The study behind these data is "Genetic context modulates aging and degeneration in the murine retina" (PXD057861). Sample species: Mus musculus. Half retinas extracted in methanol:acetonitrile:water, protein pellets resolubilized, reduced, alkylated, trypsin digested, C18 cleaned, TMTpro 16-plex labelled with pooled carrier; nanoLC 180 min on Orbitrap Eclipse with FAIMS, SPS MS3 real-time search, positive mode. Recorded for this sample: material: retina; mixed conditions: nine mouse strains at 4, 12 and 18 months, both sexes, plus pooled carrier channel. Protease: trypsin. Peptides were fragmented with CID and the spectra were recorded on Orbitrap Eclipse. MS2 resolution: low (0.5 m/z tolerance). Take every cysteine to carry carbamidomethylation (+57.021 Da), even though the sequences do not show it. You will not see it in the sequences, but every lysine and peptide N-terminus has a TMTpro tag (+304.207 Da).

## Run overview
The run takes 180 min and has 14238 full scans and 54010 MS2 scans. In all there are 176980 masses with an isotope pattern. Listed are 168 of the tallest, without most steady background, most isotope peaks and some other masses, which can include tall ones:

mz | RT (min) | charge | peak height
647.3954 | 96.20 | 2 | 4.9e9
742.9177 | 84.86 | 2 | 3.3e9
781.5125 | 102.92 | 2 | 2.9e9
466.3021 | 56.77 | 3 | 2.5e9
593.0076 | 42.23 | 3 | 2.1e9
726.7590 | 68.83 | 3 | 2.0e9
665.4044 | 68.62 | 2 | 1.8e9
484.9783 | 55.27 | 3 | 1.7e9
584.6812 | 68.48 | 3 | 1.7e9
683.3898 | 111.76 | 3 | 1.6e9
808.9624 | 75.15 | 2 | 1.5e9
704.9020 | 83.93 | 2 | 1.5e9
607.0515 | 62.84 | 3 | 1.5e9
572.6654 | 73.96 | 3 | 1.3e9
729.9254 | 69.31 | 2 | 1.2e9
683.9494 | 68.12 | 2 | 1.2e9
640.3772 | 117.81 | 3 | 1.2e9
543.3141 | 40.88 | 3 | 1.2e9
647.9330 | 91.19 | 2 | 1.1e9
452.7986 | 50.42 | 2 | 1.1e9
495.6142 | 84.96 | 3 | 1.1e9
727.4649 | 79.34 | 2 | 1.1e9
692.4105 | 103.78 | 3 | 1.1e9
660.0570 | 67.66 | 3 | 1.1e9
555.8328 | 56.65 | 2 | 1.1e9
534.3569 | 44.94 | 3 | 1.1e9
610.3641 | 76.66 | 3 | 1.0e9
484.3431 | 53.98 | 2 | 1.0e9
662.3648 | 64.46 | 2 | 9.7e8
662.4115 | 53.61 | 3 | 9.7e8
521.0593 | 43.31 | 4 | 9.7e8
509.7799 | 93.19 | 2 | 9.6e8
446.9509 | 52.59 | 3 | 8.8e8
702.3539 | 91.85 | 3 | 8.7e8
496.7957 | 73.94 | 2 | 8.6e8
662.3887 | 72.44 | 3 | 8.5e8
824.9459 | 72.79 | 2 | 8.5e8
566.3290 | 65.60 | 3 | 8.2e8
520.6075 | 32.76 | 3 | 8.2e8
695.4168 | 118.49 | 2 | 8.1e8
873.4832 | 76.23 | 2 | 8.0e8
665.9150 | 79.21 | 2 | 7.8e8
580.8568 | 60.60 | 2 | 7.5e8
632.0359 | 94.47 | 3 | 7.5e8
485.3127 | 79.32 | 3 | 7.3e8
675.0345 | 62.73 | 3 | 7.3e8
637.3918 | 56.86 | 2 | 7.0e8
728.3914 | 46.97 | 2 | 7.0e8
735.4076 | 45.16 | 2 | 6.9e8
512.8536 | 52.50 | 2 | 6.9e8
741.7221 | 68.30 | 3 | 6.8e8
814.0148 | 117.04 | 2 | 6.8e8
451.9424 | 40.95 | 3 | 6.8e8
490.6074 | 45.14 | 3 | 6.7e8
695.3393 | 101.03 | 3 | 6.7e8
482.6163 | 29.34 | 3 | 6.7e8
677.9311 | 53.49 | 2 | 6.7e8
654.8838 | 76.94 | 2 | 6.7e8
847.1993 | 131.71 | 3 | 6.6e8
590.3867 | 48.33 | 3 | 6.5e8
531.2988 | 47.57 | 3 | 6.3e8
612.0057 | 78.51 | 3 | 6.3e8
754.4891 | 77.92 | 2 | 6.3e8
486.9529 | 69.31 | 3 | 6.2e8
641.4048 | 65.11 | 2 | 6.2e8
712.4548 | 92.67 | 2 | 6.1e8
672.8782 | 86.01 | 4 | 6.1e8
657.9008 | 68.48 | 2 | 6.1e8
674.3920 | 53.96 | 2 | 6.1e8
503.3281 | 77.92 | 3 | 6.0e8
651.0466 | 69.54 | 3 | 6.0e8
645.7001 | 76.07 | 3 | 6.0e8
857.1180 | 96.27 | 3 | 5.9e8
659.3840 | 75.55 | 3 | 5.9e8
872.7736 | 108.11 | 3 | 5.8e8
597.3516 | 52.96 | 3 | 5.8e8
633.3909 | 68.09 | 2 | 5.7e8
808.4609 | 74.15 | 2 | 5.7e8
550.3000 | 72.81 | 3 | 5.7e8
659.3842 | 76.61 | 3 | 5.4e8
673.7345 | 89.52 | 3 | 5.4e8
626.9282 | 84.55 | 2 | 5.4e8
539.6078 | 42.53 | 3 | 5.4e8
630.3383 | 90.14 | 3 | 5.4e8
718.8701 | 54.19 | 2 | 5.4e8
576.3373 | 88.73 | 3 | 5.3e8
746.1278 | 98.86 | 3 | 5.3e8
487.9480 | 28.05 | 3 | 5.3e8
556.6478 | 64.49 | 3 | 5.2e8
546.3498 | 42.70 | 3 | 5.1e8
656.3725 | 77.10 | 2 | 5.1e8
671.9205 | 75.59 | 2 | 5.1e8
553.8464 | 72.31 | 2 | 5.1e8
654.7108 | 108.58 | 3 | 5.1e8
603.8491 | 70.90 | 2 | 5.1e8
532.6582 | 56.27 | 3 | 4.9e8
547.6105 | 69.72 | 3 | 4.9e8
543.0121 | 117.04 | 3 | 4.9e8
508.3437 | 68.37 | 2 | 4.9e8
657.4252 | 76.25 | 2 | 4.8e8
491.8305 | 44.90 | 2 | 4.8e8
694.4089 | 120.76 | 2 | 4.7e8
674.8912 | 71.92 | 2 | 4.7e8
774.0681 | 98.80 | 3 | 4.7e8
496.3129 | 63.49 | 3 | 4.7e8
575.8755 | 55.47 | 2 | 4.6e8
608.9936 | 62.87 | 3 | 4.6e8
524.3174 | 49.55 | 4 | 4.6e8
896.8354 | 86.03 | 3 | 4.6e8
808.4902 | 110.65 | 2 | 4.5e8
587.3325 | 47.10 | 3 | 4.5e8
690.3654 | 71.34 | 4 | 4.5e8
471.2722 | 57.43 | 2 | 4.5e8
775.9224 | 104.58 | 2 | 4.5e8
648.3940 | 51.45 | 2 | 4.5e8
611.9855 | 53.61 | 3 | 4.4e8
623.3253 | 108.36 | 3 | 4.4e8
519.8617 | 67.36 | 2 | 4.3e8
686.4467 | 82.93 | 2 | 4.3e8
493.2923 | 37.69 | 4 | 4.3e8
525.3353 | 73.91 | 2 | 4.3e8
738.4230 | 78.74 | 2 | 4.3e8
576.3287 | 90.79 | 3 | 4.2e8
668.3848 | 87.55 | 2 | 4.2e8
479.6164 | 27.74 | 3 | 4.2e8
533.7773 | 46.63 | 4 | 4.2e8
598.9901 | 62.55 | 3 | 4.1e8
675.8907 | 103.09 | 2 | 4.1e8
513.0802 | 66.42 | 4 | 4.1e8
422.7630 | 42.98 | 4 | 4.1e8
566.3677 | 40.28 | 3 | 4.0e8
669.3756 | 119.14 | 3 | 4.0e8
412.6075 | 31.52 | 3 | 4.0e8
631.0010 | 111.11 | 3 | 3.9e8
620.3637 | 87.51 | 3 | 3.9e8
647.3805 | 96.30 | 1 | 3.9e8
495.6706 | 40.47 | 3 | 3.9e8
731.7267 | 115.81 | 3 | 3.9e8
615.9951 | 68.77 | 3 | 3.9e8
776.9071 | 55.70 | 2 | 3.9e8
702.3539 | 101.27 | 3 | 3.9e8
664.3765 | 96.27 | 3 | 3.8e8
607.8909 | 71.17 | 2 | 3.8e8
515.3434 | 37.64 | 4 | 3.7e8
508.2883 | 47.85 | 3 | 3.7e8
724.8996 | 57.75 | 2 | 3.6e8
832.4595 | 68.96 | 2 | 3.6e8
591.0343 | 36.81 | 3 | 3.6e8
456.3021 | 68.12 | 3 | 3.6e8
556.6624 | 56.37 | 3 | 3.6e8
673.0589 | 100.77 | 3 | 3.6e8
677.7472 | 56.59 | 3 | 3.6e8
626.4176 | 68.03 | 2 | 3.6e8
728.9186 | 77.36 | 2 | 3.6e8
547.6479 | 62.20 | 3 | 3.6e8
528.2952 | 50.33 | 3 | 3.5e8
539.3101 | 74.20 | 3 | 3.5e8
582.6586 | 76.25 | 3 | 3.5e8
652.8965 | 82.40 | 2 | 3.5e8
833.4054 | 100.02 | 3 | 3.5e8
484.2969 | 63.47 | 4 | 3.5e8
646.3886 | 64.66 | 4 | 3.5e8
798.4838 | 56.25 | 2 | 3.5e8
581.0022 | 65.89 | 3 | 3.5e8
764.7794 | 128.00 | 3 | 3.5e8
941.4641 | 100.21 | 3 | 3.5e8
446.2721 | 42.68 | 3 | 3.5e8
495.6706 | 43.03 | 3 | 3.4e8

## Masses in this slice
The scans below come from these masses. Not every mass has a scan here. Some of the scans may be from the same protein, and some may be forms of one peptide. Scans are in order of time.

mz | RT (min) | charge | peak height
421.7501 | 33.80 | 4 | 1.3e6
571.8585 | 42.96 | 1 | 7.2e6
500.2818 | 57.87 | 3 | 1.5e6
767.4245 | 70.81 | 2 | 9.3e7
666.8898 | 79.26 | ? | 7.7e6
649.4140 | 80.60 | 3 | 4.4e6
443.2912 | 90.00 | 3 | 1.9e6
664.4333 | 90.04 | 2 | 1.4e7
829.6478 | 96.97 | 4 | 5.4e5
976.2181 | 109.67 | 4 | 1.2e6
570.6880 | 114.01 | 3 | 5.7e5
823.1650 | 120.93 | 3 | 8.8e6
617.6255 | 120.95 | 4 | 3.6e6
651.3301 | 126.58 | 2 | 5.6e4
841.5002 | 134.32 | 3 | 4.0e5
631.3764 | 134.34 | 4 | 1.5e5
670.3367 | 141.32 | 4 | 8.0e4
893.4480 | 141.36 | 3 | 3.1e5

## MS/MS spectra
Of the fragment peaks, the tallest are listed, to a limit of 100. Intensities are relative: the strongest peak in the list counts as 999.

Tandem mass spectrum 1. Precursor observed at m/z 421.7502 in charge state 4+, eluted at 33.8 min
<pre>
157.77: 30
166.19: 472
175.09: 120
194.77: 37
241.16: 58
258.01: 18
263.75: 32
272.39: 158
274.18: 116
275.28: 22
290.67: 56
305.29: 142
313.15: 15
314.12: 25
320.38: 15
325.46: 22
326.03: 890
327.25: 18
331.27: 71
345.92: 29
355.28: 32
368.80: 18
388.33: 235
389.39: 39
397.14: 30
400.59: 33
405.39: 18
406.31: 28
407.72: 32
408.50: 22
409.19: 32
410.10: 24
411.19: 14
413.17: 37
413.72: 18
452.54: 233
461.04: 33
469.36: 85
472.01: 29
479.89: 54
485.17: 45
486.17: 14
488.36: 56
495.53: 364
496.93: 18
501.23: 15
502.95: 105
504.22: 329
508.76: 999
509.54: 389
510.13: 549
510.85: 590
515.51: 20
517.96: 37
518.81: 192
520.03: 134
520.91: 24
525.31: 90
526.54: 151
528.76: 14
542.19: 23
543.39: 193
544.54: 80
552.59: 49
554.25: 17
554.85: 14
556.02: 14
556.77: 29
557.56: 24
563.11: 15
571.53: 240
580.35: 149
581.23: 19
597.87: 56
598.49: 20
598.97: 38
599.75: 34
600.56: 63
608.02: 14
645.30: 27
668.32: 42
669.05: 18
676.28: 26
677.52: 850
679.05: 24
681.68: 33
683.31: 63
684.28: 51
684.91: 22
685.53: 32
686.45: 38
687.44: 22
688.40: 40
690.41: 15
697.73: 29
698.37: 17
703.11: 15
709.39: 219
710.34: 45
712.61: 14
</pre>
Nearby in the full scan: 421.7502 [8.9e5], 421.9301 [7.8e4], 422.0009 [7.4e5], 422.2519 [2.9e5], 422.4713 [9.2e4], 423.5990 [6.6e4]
Matches:
1. FQEKPDRR (prob. 0.99)
Protein: Secernin-1 (Scrn1, Q9CZC8)
Assigned peaks:
* 175.09 = y1
* 331.27 = y2
* 166.19 = y2++
* 543.39 = y4
* 272.39 = y4++
* 488.36 = y5++
* 326.03 = y5+++
* 580.35 = b2
* 709.39 = b3
* 571.53 = b4++
* 677.52 = b6++
* 504.22 = b7+++
* 525.31 = y4-H2O
* 544.54 = y4 isotope
* 581.23 = b2 isotope
* 710.34 = b3 isotope

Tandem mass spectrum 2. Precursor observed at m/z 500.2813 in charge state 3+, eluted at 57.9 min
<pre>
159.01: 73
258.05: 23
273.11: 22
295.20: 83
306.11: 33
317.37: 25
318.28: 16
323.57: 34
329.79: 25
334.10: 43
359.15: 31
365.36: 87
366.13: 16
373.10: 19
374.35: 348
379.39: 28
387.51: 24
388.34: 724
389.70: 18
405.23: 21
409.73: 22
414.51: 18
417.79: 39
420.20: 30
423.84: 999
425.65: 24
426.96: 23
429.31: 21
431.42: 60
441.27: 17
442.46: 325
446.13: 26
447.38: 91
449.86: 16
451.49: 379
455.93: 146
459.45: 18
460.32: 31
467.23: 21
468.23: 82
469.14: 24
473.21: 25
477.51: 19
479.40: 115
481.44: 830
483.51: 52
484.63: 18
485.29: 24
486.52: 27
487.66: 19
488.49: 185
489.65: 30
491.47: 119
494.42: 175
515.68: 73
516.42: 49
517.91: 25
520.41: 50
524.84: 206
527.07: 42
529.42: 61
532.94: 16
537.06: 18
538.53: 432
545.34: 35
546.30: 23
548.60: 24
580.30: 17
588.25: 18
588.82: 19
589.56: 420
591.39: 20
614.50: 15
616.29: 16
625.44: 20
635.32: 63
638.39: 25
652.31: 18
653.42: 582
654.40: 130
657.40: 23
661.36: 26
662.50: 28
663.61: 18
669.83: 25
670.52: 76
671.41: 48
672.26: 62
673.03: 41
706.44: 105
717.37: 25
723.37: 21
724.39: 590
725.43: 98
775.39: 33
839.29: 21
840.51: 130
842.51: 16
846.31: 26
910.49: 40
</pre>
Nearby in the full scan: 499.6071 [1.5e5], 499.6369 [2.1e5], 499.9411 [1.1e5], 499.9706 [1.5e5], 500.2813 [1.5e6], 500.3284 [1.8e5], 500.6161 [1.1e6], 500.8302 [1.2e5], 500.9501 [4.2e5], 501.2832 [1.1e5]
Matches:
1. HFWADSK (prob. 0.99)
Protein: Cytochrome b5 type B (Cyb5b, Q9CQX2)
Assigned peaks:
* 451.49 = y1
* 538.53 = y2
* 653.42 = y3
* 724.39 = y4
* 455.93 = y5++
* 442.46 = b1
* 589.56 = b2
* 295.20 = b2++
* 388.34 = b3++
* 423.84 = b4++
* 481.44 = b5++
* 524.84 = b6++
* 494.42 = precursor-H2O+++
* 654.40 = y3 isotope
* 725.43 = y4 isotope

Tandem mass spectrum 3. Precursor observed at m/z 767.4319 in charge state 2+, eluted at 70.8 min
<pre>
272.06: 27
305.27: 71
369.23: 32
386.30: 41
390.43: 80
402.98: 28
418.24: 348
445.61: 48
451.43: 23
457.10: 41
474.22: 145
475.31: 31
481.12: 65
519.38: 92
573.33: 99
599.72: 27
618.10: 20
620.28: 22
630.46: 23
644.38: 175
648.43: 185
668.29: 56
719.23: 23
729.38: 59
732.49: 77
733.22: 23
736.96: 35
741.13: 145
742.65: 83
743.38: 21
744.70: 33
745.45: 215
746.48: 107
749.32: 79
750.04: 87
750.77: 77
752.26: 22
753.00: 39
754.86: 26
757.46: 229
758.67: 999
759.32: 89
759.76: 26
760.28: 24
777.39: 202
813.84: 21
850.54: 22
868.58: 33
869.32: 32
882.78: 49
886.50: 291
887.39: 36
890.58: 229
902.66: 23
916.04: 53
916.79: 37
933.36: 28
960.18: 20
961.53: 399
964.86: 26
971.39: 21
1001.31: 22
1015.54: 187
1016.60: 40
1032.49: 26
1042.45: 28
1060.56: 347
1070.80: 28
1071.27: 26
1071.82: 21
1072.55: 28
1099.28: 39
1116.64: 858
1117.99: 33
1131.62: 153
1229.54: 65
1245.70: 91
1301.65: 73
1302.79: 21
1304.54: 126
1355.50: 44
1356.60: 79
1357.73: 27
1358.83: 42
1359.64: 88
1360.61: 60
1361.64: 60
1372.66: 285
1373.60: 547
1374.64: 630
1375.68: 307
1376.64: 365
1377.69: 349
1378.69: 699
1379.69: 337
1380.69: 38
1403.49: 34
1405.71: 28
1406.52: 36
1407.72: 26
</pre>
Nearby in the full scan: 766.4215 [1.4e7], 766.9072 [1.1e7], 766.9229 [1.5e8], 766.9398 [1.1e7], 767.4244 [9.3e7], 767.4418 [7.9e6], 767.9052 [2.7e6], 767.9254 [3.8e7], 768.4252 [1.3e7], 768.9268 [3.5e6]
Matches:
1. LTEELAVANNR (prob. 0.99)
Protein: Protein RUFY3 (Rufy3, Q9D394)
Assigned peaks:
* 474.22 = y4
* 573.33 = y5
* 644.38 = y6
* 757.46 = y7
* 886.50 = y8
* 1015.54 = y9
* 1116.64 = y10
* 418.24 = b1
* 519.38 = b2
* 648.43 = b3
* 777.39 = b4
* 890.58 = b5
* 961.53 = b6
* 1060.56 = b7
* 1131.62 = b8
* 1245.70 = b9
* 1359.64 = b10
* 868.58 = y8-H2O
* 630.46 = b3-H2O
* 390.43 = a1
* 758.67 = precursor-H2O++
* 475.31 = y4 isotope
* 887.39 = y8 isotope
* 1016.60 = y9 isotope
* 1360.61 = b10 isotope

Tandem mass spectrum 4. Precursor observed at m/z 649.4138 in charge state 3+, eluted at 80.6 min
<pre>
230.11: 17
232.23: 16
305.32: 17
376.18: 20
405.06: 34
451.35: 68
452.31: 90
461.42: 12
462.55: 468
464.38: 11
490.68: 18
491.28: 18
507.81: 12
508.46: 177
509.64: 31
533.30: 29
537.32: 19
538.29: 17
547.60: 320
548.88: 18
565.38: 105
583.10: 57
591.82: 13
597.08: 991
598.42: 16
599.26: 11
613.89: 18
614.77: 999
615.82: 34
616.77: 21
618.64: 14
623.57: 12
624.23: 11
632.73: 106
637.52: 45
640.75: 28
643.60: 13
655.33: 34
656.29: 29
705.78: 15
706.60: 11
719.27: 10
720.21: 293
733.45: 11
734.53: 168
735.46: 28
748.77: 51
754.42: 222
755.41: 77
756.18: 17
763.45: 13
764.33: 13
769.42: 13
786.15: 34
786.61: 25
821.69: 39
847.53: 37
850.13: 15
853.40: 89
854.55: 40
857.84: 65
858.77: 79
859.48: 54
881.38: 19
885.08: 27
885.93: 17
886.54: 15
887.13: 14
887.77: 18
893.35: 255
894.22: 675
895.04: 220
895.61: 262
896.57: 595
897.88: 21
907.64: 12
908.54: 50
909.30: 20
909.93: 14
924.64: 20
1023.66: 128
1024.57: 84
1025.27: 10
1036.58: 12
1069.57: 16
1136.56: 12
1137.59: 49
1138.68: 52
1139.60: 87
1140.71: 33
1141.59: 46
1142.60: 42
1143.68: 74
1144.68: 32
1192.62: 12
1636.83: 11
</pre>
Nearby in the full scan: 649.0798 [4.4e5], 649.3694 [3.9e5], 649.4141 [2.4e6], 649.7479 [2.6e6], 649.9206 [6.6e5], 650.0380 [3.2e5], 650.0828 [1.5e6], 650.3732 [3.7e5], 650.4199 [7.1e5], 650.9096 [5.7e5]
Matches:
1. AKDGLVVFGK (prob. 0.99)
Protein: Secernin-1 (Scrn1, Q9CZC8)
Assigned peaks:
* 451.35 = y1
* 508.46 = y2
* 655.33 = y3
* 754.42 = y4
* 853.40 = y5
* 1023.66 = y7
* 1138.68 = y8
* 786.15 = y9++
* 376.18 = b1
* 405.06 = b2++
* 462.55 = b3++
* 547.60 = b5++
* 597.08 = b6++
* 720.21 = b8++
* 748.77 = b9++
* 895.61 = a3
* 509.64 = y2 isotope
* 755.41 = y4 isotope
* 854.55 = y5 isotope
* 1024.57 = y7 isotope

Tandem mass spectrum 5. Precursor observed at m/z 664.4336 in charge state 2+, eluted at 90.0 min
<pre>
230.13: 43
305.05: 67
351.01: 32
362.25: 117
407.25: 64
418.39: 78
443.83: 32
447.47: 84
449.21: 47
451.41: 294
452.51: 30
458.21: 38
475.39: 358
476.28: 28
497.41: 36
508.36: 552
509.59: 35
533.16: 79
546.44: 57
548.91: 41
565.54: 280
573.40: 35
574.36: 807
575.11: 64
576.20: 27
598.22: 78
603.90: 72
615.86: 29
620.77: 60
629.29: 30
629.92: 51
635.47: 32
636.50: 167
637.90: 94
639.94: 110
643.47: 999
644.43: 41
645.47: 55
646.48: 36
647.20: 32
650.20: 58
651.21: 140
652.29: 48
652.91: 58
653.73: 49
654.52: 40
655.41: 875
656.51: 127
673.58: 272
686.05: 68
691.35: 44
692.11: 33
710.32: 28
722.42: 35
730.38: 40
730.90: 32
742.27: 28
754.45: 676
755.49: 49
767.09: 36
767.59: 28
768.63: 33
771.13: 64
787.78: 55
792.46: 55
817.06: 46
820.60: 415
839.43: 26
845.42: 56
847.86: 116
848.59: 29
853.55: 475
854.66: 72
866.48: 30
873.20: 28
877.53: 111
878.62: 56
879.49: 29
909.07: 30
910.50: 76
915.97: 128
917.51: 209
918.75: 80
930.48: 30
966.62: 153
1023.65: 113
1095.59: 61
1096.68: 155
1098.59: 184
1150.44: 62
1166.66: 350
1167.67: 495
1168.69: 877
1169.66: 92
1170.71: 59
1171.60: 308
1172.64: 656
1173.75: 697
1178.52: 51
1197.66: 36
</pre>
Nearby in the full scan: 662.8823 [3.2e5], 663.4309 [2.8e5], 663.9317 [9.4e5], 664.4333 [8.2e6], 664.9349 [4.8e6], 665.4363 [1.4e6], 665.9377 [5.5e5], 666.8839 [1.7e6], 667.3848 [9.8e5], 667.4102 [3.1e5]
Relative to scan 4, the neutral mass is about 618.37 Da lighter. Recurring here: scan 4's y1, y2, y4 and y5.
Matches:
1. GLVVFGK (prob. 0.99)
Protein: Secernin-1 (Scrn1, Q9CZC8)
Assigned peaks:
* 451.41 = y1
* 508.36 = y2
* 754.45 = y4
* 853.55 = y5
* 966.62 = y6
* 362.25 = b1
* 475.39 = b2
* 574.36 = b3
* 673.58 = b4
* 820.60 = b5
* 877.53 = b6
* 447.47 = a2
* 546.44 = a3
* 645.47 = a4
* 452.51 = y1 isotope
* 476.28 = b2 isotope
* 755.49 = y4 isotope
* 854.66 = y5 isotope
* 878.62 = b6 isotope

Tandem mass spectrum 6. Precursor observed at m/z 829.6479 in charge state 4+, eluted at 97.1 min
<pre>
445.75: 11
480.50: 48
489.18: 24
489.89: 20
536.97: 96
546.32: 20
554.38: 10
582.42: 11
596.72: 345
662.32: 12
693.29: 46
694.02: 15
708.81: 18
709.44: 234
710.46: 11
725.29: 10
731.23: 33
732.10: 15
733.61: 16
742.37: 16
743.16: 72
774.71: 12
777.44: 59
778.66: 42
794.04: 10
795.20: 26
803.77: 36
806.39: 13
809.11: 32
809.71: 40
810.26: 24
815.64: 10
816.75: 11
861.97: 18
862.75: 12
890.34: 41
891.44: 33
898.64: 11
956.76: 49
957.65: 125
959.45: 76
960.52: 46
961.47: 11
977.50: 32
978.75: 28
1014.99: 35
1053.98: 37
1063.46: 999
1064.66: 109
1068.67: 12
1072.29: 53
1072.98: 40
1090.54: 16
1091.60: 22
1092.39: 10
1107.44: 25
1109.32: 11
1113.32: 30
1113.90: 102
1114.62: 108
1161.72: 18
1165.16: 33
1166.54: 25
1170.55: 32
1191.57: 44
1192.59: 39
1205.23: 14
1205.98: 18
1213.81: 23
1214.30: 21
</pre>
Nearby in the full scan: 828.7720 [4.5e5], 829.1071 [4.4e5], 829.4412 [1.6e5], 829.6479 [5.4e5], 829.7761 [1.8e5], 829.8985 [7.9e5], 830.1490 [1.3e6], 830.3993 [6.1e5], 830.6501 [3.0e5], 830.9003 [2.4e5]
Matches:
1. ELDDISLTPDPEPTHEDPNYLMANER (prob. 0.90)
Protein: Protein RUFY3 (Rufy3, Q9D394)
Assigned peaks:
* 489.18 = y4
* 1107.44 = y9
* 1063.46 = y18++
* 709.44 = y18+++
* 1113.90 = y19++
* 777.44 = b4
* 890.34 = b5
* 977.50 = b6
* 1191.57 = b8
* 596.72 = b8++
* 959.45 = b6-H2O
* 536.97 = b7-H2O++
* 960.52 = b6-H2O isotope
* 1192.59 = b8 isotope

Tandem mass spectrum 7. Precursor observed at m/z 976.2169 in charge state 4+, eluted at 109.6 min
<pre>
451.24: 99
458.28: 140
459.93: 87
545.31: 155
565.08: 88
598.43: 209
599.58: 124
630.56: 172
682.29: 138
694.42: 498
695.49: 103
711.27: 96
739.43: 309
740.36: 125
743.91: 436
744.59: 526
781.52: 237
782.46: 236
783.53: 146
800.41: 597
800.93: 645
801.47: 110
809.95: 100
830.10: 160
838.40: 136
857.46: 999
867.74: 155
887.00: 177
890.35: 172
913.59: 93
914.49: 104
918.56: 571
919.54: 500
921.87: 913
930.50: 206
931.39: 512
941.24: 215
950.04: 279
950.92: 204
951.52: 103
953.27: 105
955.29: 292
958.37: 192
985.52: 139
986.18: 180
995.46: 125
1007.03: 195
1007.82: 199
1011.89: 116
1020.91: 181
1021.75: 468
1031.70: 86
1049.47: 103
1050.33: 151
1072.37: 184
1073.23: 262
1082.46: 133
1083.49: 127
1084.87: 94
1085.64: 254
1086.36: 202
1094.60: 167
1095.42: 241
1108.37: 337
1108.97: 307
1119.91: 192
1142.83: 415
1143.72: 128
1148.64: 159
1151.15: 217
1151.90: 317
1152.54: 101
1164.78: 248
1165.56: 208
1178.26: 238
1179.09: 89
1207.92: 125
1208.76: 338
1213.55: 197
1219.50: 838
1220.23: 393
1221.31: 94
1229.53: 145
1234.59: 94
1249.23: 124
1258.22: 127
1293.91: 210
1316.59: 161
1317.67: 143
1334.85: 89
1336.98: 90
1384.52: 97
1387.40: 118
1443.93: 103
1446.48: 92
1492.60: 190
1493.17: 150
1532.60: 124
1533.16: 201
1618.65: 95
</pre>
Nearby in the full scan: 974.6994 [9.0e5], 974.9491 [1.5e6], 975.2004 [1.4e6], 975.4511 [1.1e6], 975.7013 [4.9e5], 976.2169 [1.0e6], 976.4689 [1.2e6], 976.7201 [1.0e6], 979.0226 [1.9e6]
Matches: not identified

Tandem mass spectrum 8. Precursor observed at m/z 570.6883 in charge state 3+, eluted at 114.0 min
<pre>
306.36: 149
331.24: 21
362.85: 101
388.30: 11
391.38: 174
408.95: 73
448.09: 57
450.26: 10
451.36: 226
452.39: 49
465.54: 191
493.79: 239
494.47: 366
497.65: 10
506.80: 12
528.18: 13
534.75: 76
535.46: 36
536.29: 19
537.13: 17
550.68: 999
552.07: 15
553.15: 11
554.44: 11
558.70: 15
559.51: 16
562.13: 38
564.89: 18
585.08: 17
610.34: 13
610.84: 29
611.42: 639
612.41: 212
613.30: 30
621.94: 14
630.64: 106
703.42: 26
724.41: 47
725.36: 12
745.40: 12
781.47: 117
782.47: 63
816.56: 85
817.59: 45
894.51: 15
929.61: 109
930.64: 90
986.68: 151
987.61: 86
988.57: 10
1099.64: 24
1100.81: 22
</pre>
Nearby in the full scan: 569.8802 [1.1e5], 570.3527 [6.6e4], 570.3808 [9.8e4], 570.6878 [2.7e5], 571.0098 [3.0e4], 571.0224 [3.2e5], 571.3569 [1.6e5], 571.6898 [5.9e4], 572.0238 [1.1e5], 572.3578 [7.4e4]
Matches:
1. ALVDIIGICK (prob. 0.99)
Protein: Replication protein A 70 kDa DNA-binding subunit (Rpa1, Q8VEE4)
Assigned peaks:
* 451.36 = y1
* 611.42 = y2
* 306.36 = y2++
* 724.41 = y3
* 362.85 = y3++
* 781.47 = y4
* 391.38 = y4++
* 448.09 = y5++
* 562.13 = y7++
* 703.42 = b4
* 816.56 = b5
* 408.95 = b5++
* 929.61 = b6
* 465.54 = b6++
* 986.68 = b7
* 493.79 = b7++
* 1099.64 = b8
* 550.68 = b8++
* 630.64 = b9++
* 452.39 = y1 isotope
* 612.41 = y2 isotope
* 725.36 = y3 isotope
* 782.47 = y4 isotope
* 817.59 = b5 isotope
* 987.61 = b7 isotope

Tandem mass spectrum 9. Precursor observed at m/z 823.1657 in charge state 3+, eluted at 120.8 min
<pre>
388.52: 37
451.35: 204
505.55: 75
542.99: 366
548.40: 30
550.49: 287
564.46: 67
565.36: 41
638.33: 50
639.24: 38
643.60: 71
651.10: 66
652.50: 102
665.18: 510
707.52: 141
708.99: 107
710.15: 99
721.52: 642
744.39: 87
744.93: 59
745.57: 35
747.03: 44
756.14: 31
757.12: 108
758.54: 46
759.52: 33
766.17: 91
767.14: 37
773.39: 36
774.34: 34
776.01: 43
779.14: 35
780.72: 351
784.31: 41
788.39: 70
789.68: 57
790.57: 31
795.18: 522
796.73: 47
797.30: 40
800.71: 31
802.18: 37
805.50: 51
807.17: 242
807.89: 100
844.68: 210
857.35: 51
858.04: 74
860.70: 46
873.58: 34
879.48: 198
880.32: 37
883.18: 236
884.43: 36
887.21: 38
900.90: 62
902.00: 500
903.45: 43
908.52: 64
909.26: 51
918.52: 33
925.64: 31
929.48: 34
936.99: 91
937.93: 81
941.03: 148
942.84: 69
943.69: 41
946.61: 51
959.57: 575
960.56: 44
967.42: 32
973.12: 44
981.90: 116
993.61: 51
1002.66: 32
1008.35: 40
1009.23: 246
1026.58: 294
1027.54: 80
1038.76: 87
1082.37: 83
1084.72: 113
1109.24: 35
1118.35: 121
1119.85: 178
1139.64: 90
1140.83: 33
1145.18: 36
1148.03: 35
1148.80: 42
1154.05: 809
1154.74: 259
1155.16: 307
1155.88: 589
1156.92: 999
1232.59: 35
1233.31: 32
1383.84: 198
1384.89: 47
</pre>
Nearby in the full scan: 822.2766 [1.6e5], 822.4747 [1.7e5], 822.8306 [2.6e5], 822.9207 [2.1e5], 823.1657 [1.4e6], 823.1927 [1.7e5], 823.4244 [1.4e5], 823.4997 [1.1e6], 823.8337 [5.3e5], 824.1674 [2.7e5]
Matches:
1. SIFKPFIFVDDVK (prob. 0.99)
Protein: Secernin-1 (Scrn1, Q9CZC8)
Assigned peaks:
* 451.35 = y1
* 550.49 = y2
* 780.72 = y4
* 879.48 = y5
* 1026.58 = y6
* 1139.64 = y7
* 1383.84 = y9
* 1038.76 = y12++
* 652.50 = b3
* 1084.72 = b4
* 542.99 = b4++
* 665.18 = b6++
* 721.52 = b7++
* 795.18 = b8++
* 844.68 = b9++
* 902.00 = b10++
* 959.57 = b11++
* 1009.23 = b12++
* 880.32 = y5 isotope
* 1027.54 = y6 isotope
* 1140.83 = y7 isotope
* 1384.89 = y9 isotope

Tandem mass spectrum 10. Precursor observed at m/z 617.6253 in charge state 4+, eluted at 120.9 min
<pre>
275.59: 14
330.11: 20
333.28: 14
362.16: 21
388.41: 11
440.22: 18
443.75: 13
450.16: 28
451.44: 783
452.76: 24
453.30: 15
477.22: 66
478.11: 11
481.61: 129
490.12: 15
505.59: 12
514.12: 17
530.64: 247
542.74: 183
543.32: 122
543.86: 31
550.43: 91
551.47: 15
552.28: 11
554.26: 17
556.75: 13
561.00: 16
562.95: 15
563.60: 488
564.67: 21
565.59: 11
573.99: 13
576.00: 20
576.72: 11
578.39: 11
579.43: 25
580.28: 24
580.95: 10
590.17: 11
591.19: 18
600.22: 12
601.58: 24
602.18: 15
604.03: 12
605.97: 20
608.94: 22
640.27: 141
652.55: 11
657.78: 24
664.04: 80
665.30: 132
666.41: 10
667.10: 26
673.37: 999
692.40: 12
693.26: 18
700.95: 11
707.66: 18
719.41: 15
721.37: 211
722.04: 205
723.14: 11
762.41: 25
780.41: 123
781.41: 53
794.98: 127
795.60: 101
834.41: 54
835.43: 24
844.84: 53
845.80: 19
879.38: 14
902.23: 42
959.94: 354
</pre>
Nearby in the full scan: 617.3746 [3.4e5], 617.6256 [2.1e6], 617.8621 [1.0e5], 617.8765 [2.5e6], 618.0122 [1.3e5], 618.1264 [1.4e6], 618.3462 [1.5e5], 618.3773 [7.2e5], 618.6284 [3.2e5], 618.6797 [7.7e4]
The same neutral mass as scan 9, in a different charge state and at about the same time. The peaks in common include that scan's b7++, b8++, b9++, b10++, b11++, y1, y2 and y4.
Matches:
1. SIFKPFIFVDDVK (prob. 0.99)
Protein: Secernin-1 (Scrn1, Q9CZC8)
Assigned peaks:
* 451.44 = y1
* 550.43 = y2
* 780.41 = y4
* 542.74 = b4++
* 721.37 = b7++
* 794.98 = b8++
* 844.84 = b9++
* 902.23 = b10++
* 959.94 = b11++
* 762.41 = y4-H2O
* 477.22 = a2
* 665.30 = y3 or b6++
* 551.47 = y2 isotope
* 781.41 = y4 isotope

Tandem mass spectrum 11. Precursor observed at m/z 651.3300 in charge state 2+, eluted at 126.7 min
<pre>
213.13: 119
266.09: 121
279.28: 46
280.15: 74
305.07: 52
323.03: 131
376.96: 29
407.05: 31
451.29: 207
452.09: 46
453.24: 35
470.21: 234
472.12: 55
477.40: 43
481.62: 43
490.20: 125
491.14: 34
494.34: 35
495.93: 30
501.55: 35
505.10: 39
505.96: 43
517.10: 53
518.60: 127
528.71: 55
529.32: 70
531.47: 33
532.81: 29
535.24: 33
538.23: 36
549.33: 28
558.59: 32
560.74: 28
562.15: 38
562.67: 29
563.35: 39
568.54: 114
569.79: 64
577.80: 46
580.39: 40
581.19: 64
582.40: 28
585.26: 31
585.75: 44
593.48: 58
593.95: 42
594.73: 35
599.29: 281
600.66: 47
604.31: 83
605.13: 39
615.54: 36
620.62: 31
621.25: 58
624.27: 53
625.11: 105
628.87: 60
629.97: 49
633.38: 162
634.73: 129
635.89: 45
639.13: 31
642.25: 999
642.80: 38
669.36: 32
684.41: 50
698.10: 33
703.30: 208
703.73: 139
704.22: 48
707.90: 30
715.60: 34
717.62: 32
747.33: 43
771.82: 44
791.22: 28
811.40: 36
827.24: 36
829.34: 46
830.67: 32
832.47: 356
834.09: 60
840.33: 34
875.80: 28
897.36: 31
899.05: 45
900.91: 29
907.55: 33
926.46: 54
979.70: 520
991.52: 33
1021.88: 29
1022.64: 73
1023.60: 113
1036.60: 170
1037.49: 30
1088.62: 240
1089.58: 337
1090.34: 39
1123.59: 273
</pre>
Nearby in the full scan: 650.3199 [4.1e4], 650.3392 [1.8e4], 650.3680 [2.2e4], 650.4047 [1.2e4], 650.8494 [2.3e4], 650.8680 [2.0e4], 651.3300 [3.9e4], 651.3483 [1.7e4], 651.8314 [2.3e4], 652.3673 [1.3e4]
Matches:
1. WIVEFGSC (prob. 0.99)
Protein: Katanin p60 ATPase-containing subunit A1 (Katna1, Q9WV86)
Assigned peaks:
* 266.09 = y2
* 323.03 = y3
* 470.21 = y4
* 599.29 = y5
* 811.40 = y7
* 604.31 = b2
* 703.30 = b3
* 832.47 = b4
* 979.70 = b5
* 1036.60 = b6
* 1123.59 = b7
* 305.07 = y3-H2O
* 581.19 = y5-H2O
* 642.25 = precursor-H2O++
* 605.13 = b2 isotope
* 1037.49 = b6 isotope

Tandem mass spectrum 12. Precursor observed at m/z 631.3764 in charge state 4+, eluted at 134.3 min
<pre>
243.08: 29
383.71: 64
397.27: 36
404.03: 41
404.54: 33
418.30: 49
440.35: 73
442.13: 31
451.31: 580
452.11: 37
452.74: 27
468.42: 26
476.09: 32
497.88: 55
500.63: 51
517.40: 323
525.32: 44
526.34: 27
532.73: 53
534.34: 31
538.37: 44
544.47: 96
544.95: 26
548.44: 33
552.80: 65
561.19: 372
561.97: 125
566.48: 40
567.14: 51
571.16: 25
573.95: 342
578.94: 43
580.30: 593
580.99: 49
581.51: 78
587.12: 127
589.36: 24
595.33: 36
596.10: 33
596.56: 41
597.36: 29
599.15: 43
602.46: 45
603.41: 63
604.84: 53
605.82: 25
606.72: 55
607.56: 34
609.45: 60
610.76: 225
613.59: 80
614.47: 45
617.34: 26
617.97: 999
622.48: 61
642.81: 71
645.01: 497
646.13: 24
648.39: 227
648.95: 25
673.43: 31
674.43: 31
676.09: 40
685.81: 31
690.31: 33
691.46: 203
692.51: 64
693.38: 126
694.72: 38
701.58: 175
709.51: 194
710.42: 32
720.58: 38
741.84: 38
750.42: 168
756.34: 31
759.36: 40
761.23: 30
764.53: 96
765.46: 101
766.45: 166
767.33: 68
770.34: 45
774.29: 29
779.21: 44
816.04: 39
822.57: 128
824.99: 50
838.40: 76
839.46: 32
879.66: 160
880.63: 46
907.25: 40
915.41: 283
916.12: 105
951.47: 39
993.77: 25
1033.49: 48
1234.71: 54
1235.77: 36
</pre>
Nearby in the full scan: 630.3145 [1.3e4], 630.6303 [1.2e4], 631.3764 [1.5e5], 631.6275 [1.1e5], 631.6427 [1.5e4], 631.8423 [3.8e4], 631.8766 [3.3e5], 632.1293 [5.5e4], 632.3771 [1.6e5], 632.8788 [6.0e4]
Matches:
1. LYQGINQLPSVIQALEK (prob. 0.99)
Protein: DNA mismatch repair protein Msh2 (Msh2, P43247)
Assigned peaks:
* 451.31 = y1
* 580.30 = y2
* 693.38 = y3
* 764.53 = y4
* 645.01 = y9++
* 701.58 = y10++
* 765.46 = y11++
* 822.57 = y12++
* 418.30 = b1
* 709.51 = b3
* 766.45 = b4
* 1234.71 = b8
* 617.97 = b8++
* 915.41 = b14++
* 691.46 = b3-H2O
* 750.42 = b11-H2O++
* 452.11 = y1 isotope
* 692.51 = b3-H2O isotope
* 710.42 = b3 isotope
* 767.33 = b4 isotope
* 1235.77 = b8 isotope

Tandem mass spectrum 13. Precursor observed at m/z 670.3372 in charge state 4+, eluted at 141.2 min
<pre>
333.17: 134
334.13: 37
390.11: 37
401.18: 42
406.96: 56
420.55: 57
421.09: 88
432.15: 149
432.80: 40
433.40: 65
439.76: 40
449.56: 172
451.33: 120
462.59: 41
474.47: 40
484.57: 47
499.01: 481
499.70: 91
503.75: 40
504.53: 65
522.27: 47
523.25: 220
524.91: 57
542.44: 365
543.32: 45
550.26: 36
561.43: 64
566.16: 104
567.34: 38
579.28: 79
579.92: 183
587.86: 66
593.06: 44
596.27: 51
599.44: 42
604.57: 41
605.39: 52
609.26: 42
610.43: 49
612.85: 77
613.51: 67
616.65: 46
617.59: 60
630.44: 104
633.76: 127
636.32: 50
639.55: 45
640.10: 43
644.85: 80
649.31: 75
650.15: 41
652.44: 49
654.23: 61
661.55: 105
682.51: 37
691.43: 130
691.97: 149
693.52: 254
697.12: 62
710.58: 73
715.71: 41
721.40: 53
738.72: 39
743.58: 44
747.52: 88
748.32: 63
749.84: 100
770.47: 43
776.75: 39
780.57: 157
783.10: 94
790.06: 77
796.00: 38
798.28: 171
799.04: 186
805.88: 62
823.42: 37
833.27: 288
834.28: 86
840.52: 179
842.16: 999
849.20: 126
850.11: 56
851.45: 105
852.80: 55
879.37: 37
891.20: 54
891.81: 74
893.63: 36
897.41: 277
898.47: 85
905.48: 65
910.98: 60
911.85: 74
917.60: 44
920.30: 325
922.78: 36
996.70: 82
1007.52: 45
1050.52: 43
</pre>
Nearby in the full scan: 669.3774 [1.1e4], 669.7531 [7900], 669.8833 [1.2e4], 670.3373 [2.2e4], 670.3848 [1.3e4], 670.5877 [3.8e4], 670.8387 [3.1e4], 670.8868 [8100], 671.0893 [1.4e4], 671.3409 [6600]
Matches:
1. LCDFGVSGQLIDSMANSFVGTR (prob. 0.99)
Protein: Dual specificity mitogen-activated protein kinase kinase 1 (Map2k1, P31938) (or a close relative)
Assigned peaks:
* 333.17 = y3
* 432.15 = y4
* 579.28 = y5
* 780.57 = y7
* 851.45 = y8
* 798.28 = y15++
* 842.16 = y16++
* 920.30 = y18++
* 693.52 = b3
* 840.52 = b4
* 897.41 = b5
* 996.70 = b6
* 499.01 = b6++
* 542.44 = b7++
* 849.20 = b13++
* 898.47 = b5 isotope

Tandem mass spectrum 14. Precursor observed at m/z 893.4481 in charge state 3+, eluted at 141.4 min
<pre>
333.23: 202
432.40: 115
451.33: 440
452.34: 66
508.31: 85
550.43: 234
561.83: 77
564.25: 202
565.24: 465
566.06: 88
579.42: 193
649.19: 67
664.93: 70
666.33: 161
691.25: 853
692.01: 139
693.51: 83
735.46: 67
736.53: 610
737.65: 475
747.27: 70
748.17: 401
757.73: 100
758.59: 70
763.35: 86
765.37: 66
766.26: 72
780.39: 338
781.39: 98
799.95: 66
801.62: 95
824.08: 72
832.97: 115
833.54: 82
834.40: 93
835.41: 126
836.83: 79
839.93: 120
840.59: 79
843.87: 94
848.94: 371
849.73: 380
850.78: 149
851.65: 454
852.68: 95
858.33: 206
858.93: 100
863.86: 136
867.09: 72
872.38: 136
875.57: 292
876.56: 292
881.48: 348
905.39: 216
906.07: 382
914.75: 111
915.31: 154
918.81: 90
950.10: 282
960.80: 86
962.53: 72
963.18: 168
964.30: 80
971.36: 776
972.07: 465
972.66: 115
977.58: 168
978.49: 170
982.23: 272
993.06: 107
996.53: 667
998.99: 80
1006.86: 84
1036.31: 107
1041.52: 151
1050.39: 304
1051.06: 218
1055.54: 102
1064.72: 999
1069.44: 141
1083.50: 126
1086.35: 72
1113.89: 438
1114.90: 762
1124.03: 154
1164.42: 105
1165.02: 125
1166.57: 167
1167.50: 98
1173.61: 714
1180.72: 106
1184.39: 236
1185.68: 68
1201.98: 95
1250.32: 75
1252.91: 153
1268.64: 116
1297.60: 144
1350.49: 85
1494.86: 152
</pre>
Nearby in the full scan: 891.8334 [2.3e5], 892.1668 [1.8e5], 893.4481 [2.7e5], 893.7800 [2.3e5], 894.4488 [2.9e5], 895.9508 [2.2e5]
Same neutral mass as scan 13, at another charge and at about the same time. The peaks in common include that scan's b3, b6, b13++, y3, y4, y5, y7 and y8.
Matches:
1. LCDFGVSGQLIDSMANSFVGTR (prob. 0.99)
Protein: Dual specificity mitogen-activated protein kinase kinase 1 (Map2k1, P31938) (or a close relative)
Assigned peaks:
* 333.23 = y3
* 432.40 = y4
* 579.42 = y5
* 666.33 = y6
* 780.39 = y7
* 851.65 = y8
* 1069.44 = y10
* 1184.39 = y11
* 1297.60 = y12
* 693.51 = b3
* 996.53 = b6
* 1083.50 = b7
* 1268.64 = b9
* 1494.86 = b11
* 748.17 = b11++
* 848.94 = b13++
* 914.75 = b14++
* 950.10 = b15++
* 1006.86 = b16++
* 1050.39 = b17++
* 1124.03 = b18++
* 1173.61 = b19++
* 1201.98 = b20++
* 1252.91 = b21++
* 763.35 = y7-NH3
* 834.40 = y8-NH3
* 978.49 = b6-H2O
* 839.93 = b13-H2O++
* 781.39 = y7 isotope
* 852.68 = y8 isotope

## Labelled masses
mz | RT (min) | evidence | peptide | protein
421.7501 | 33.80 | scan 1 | FQEKPDRR | Scrn1
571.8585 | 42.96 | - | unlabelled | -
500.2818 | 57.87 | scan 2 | HFWADSK | Cyb5b
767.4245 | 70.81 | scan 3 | LTEELAVANNR | Rufy3
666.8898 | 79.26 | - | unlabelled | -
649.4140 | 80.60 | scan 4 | AKDGLVVFGK | Scrn1
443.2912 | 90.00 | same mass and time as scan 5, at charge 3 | GLVVFGK | Scrn1
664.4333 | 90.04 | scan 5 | GLVVFGK | Scrn1
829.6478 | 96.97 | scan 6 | ELDDISLTPDPEPTHEDPNYLMANER | Rufy3
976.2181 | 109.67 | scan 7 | unlabelled | -
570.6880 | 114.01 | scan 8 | ALVDIIGICK | Rpa1
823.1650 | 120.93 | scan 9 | SIFKPFIFVDDVK | Scrn1
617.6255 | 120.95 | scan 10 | SIFKPFIFVDDVK | Scrn1
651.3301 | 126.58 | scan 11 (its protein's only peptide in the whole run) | WIVEFGSC | Katna1 (rests on one peptide)
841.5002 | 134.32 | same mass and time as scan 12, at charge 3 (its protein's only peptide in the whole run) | LYQGINQLPSVIQALEK | Msh2 (rests on one peptide)
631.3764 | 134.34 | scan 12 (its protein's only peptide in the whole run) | LYQGINQLPSVIQALEK | Msh2 (rests on one peptide)
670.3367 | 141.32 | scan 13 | LCDFGVSGQLIDSMANSFVGTR | Map2k1 (or a close relative)
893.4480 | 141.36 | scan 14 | LCDFGVSGQLIDSMANSFVGTR | Map2k1 (or a close relative)

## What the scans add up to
- Scans 1, 4, 5, 9 and 10: 4 peptides of Secernin-1 (Scrn1, Q9CZC8). These scans cover residues 17-26, 303-315 and 337-344 of its 414 residues.
- Scans 3 and 6: 2 peptides of Protein RUFY3 (Rufy3, Q9D394). These scans cover residues 44-69 and 295-305 of its 469 residues.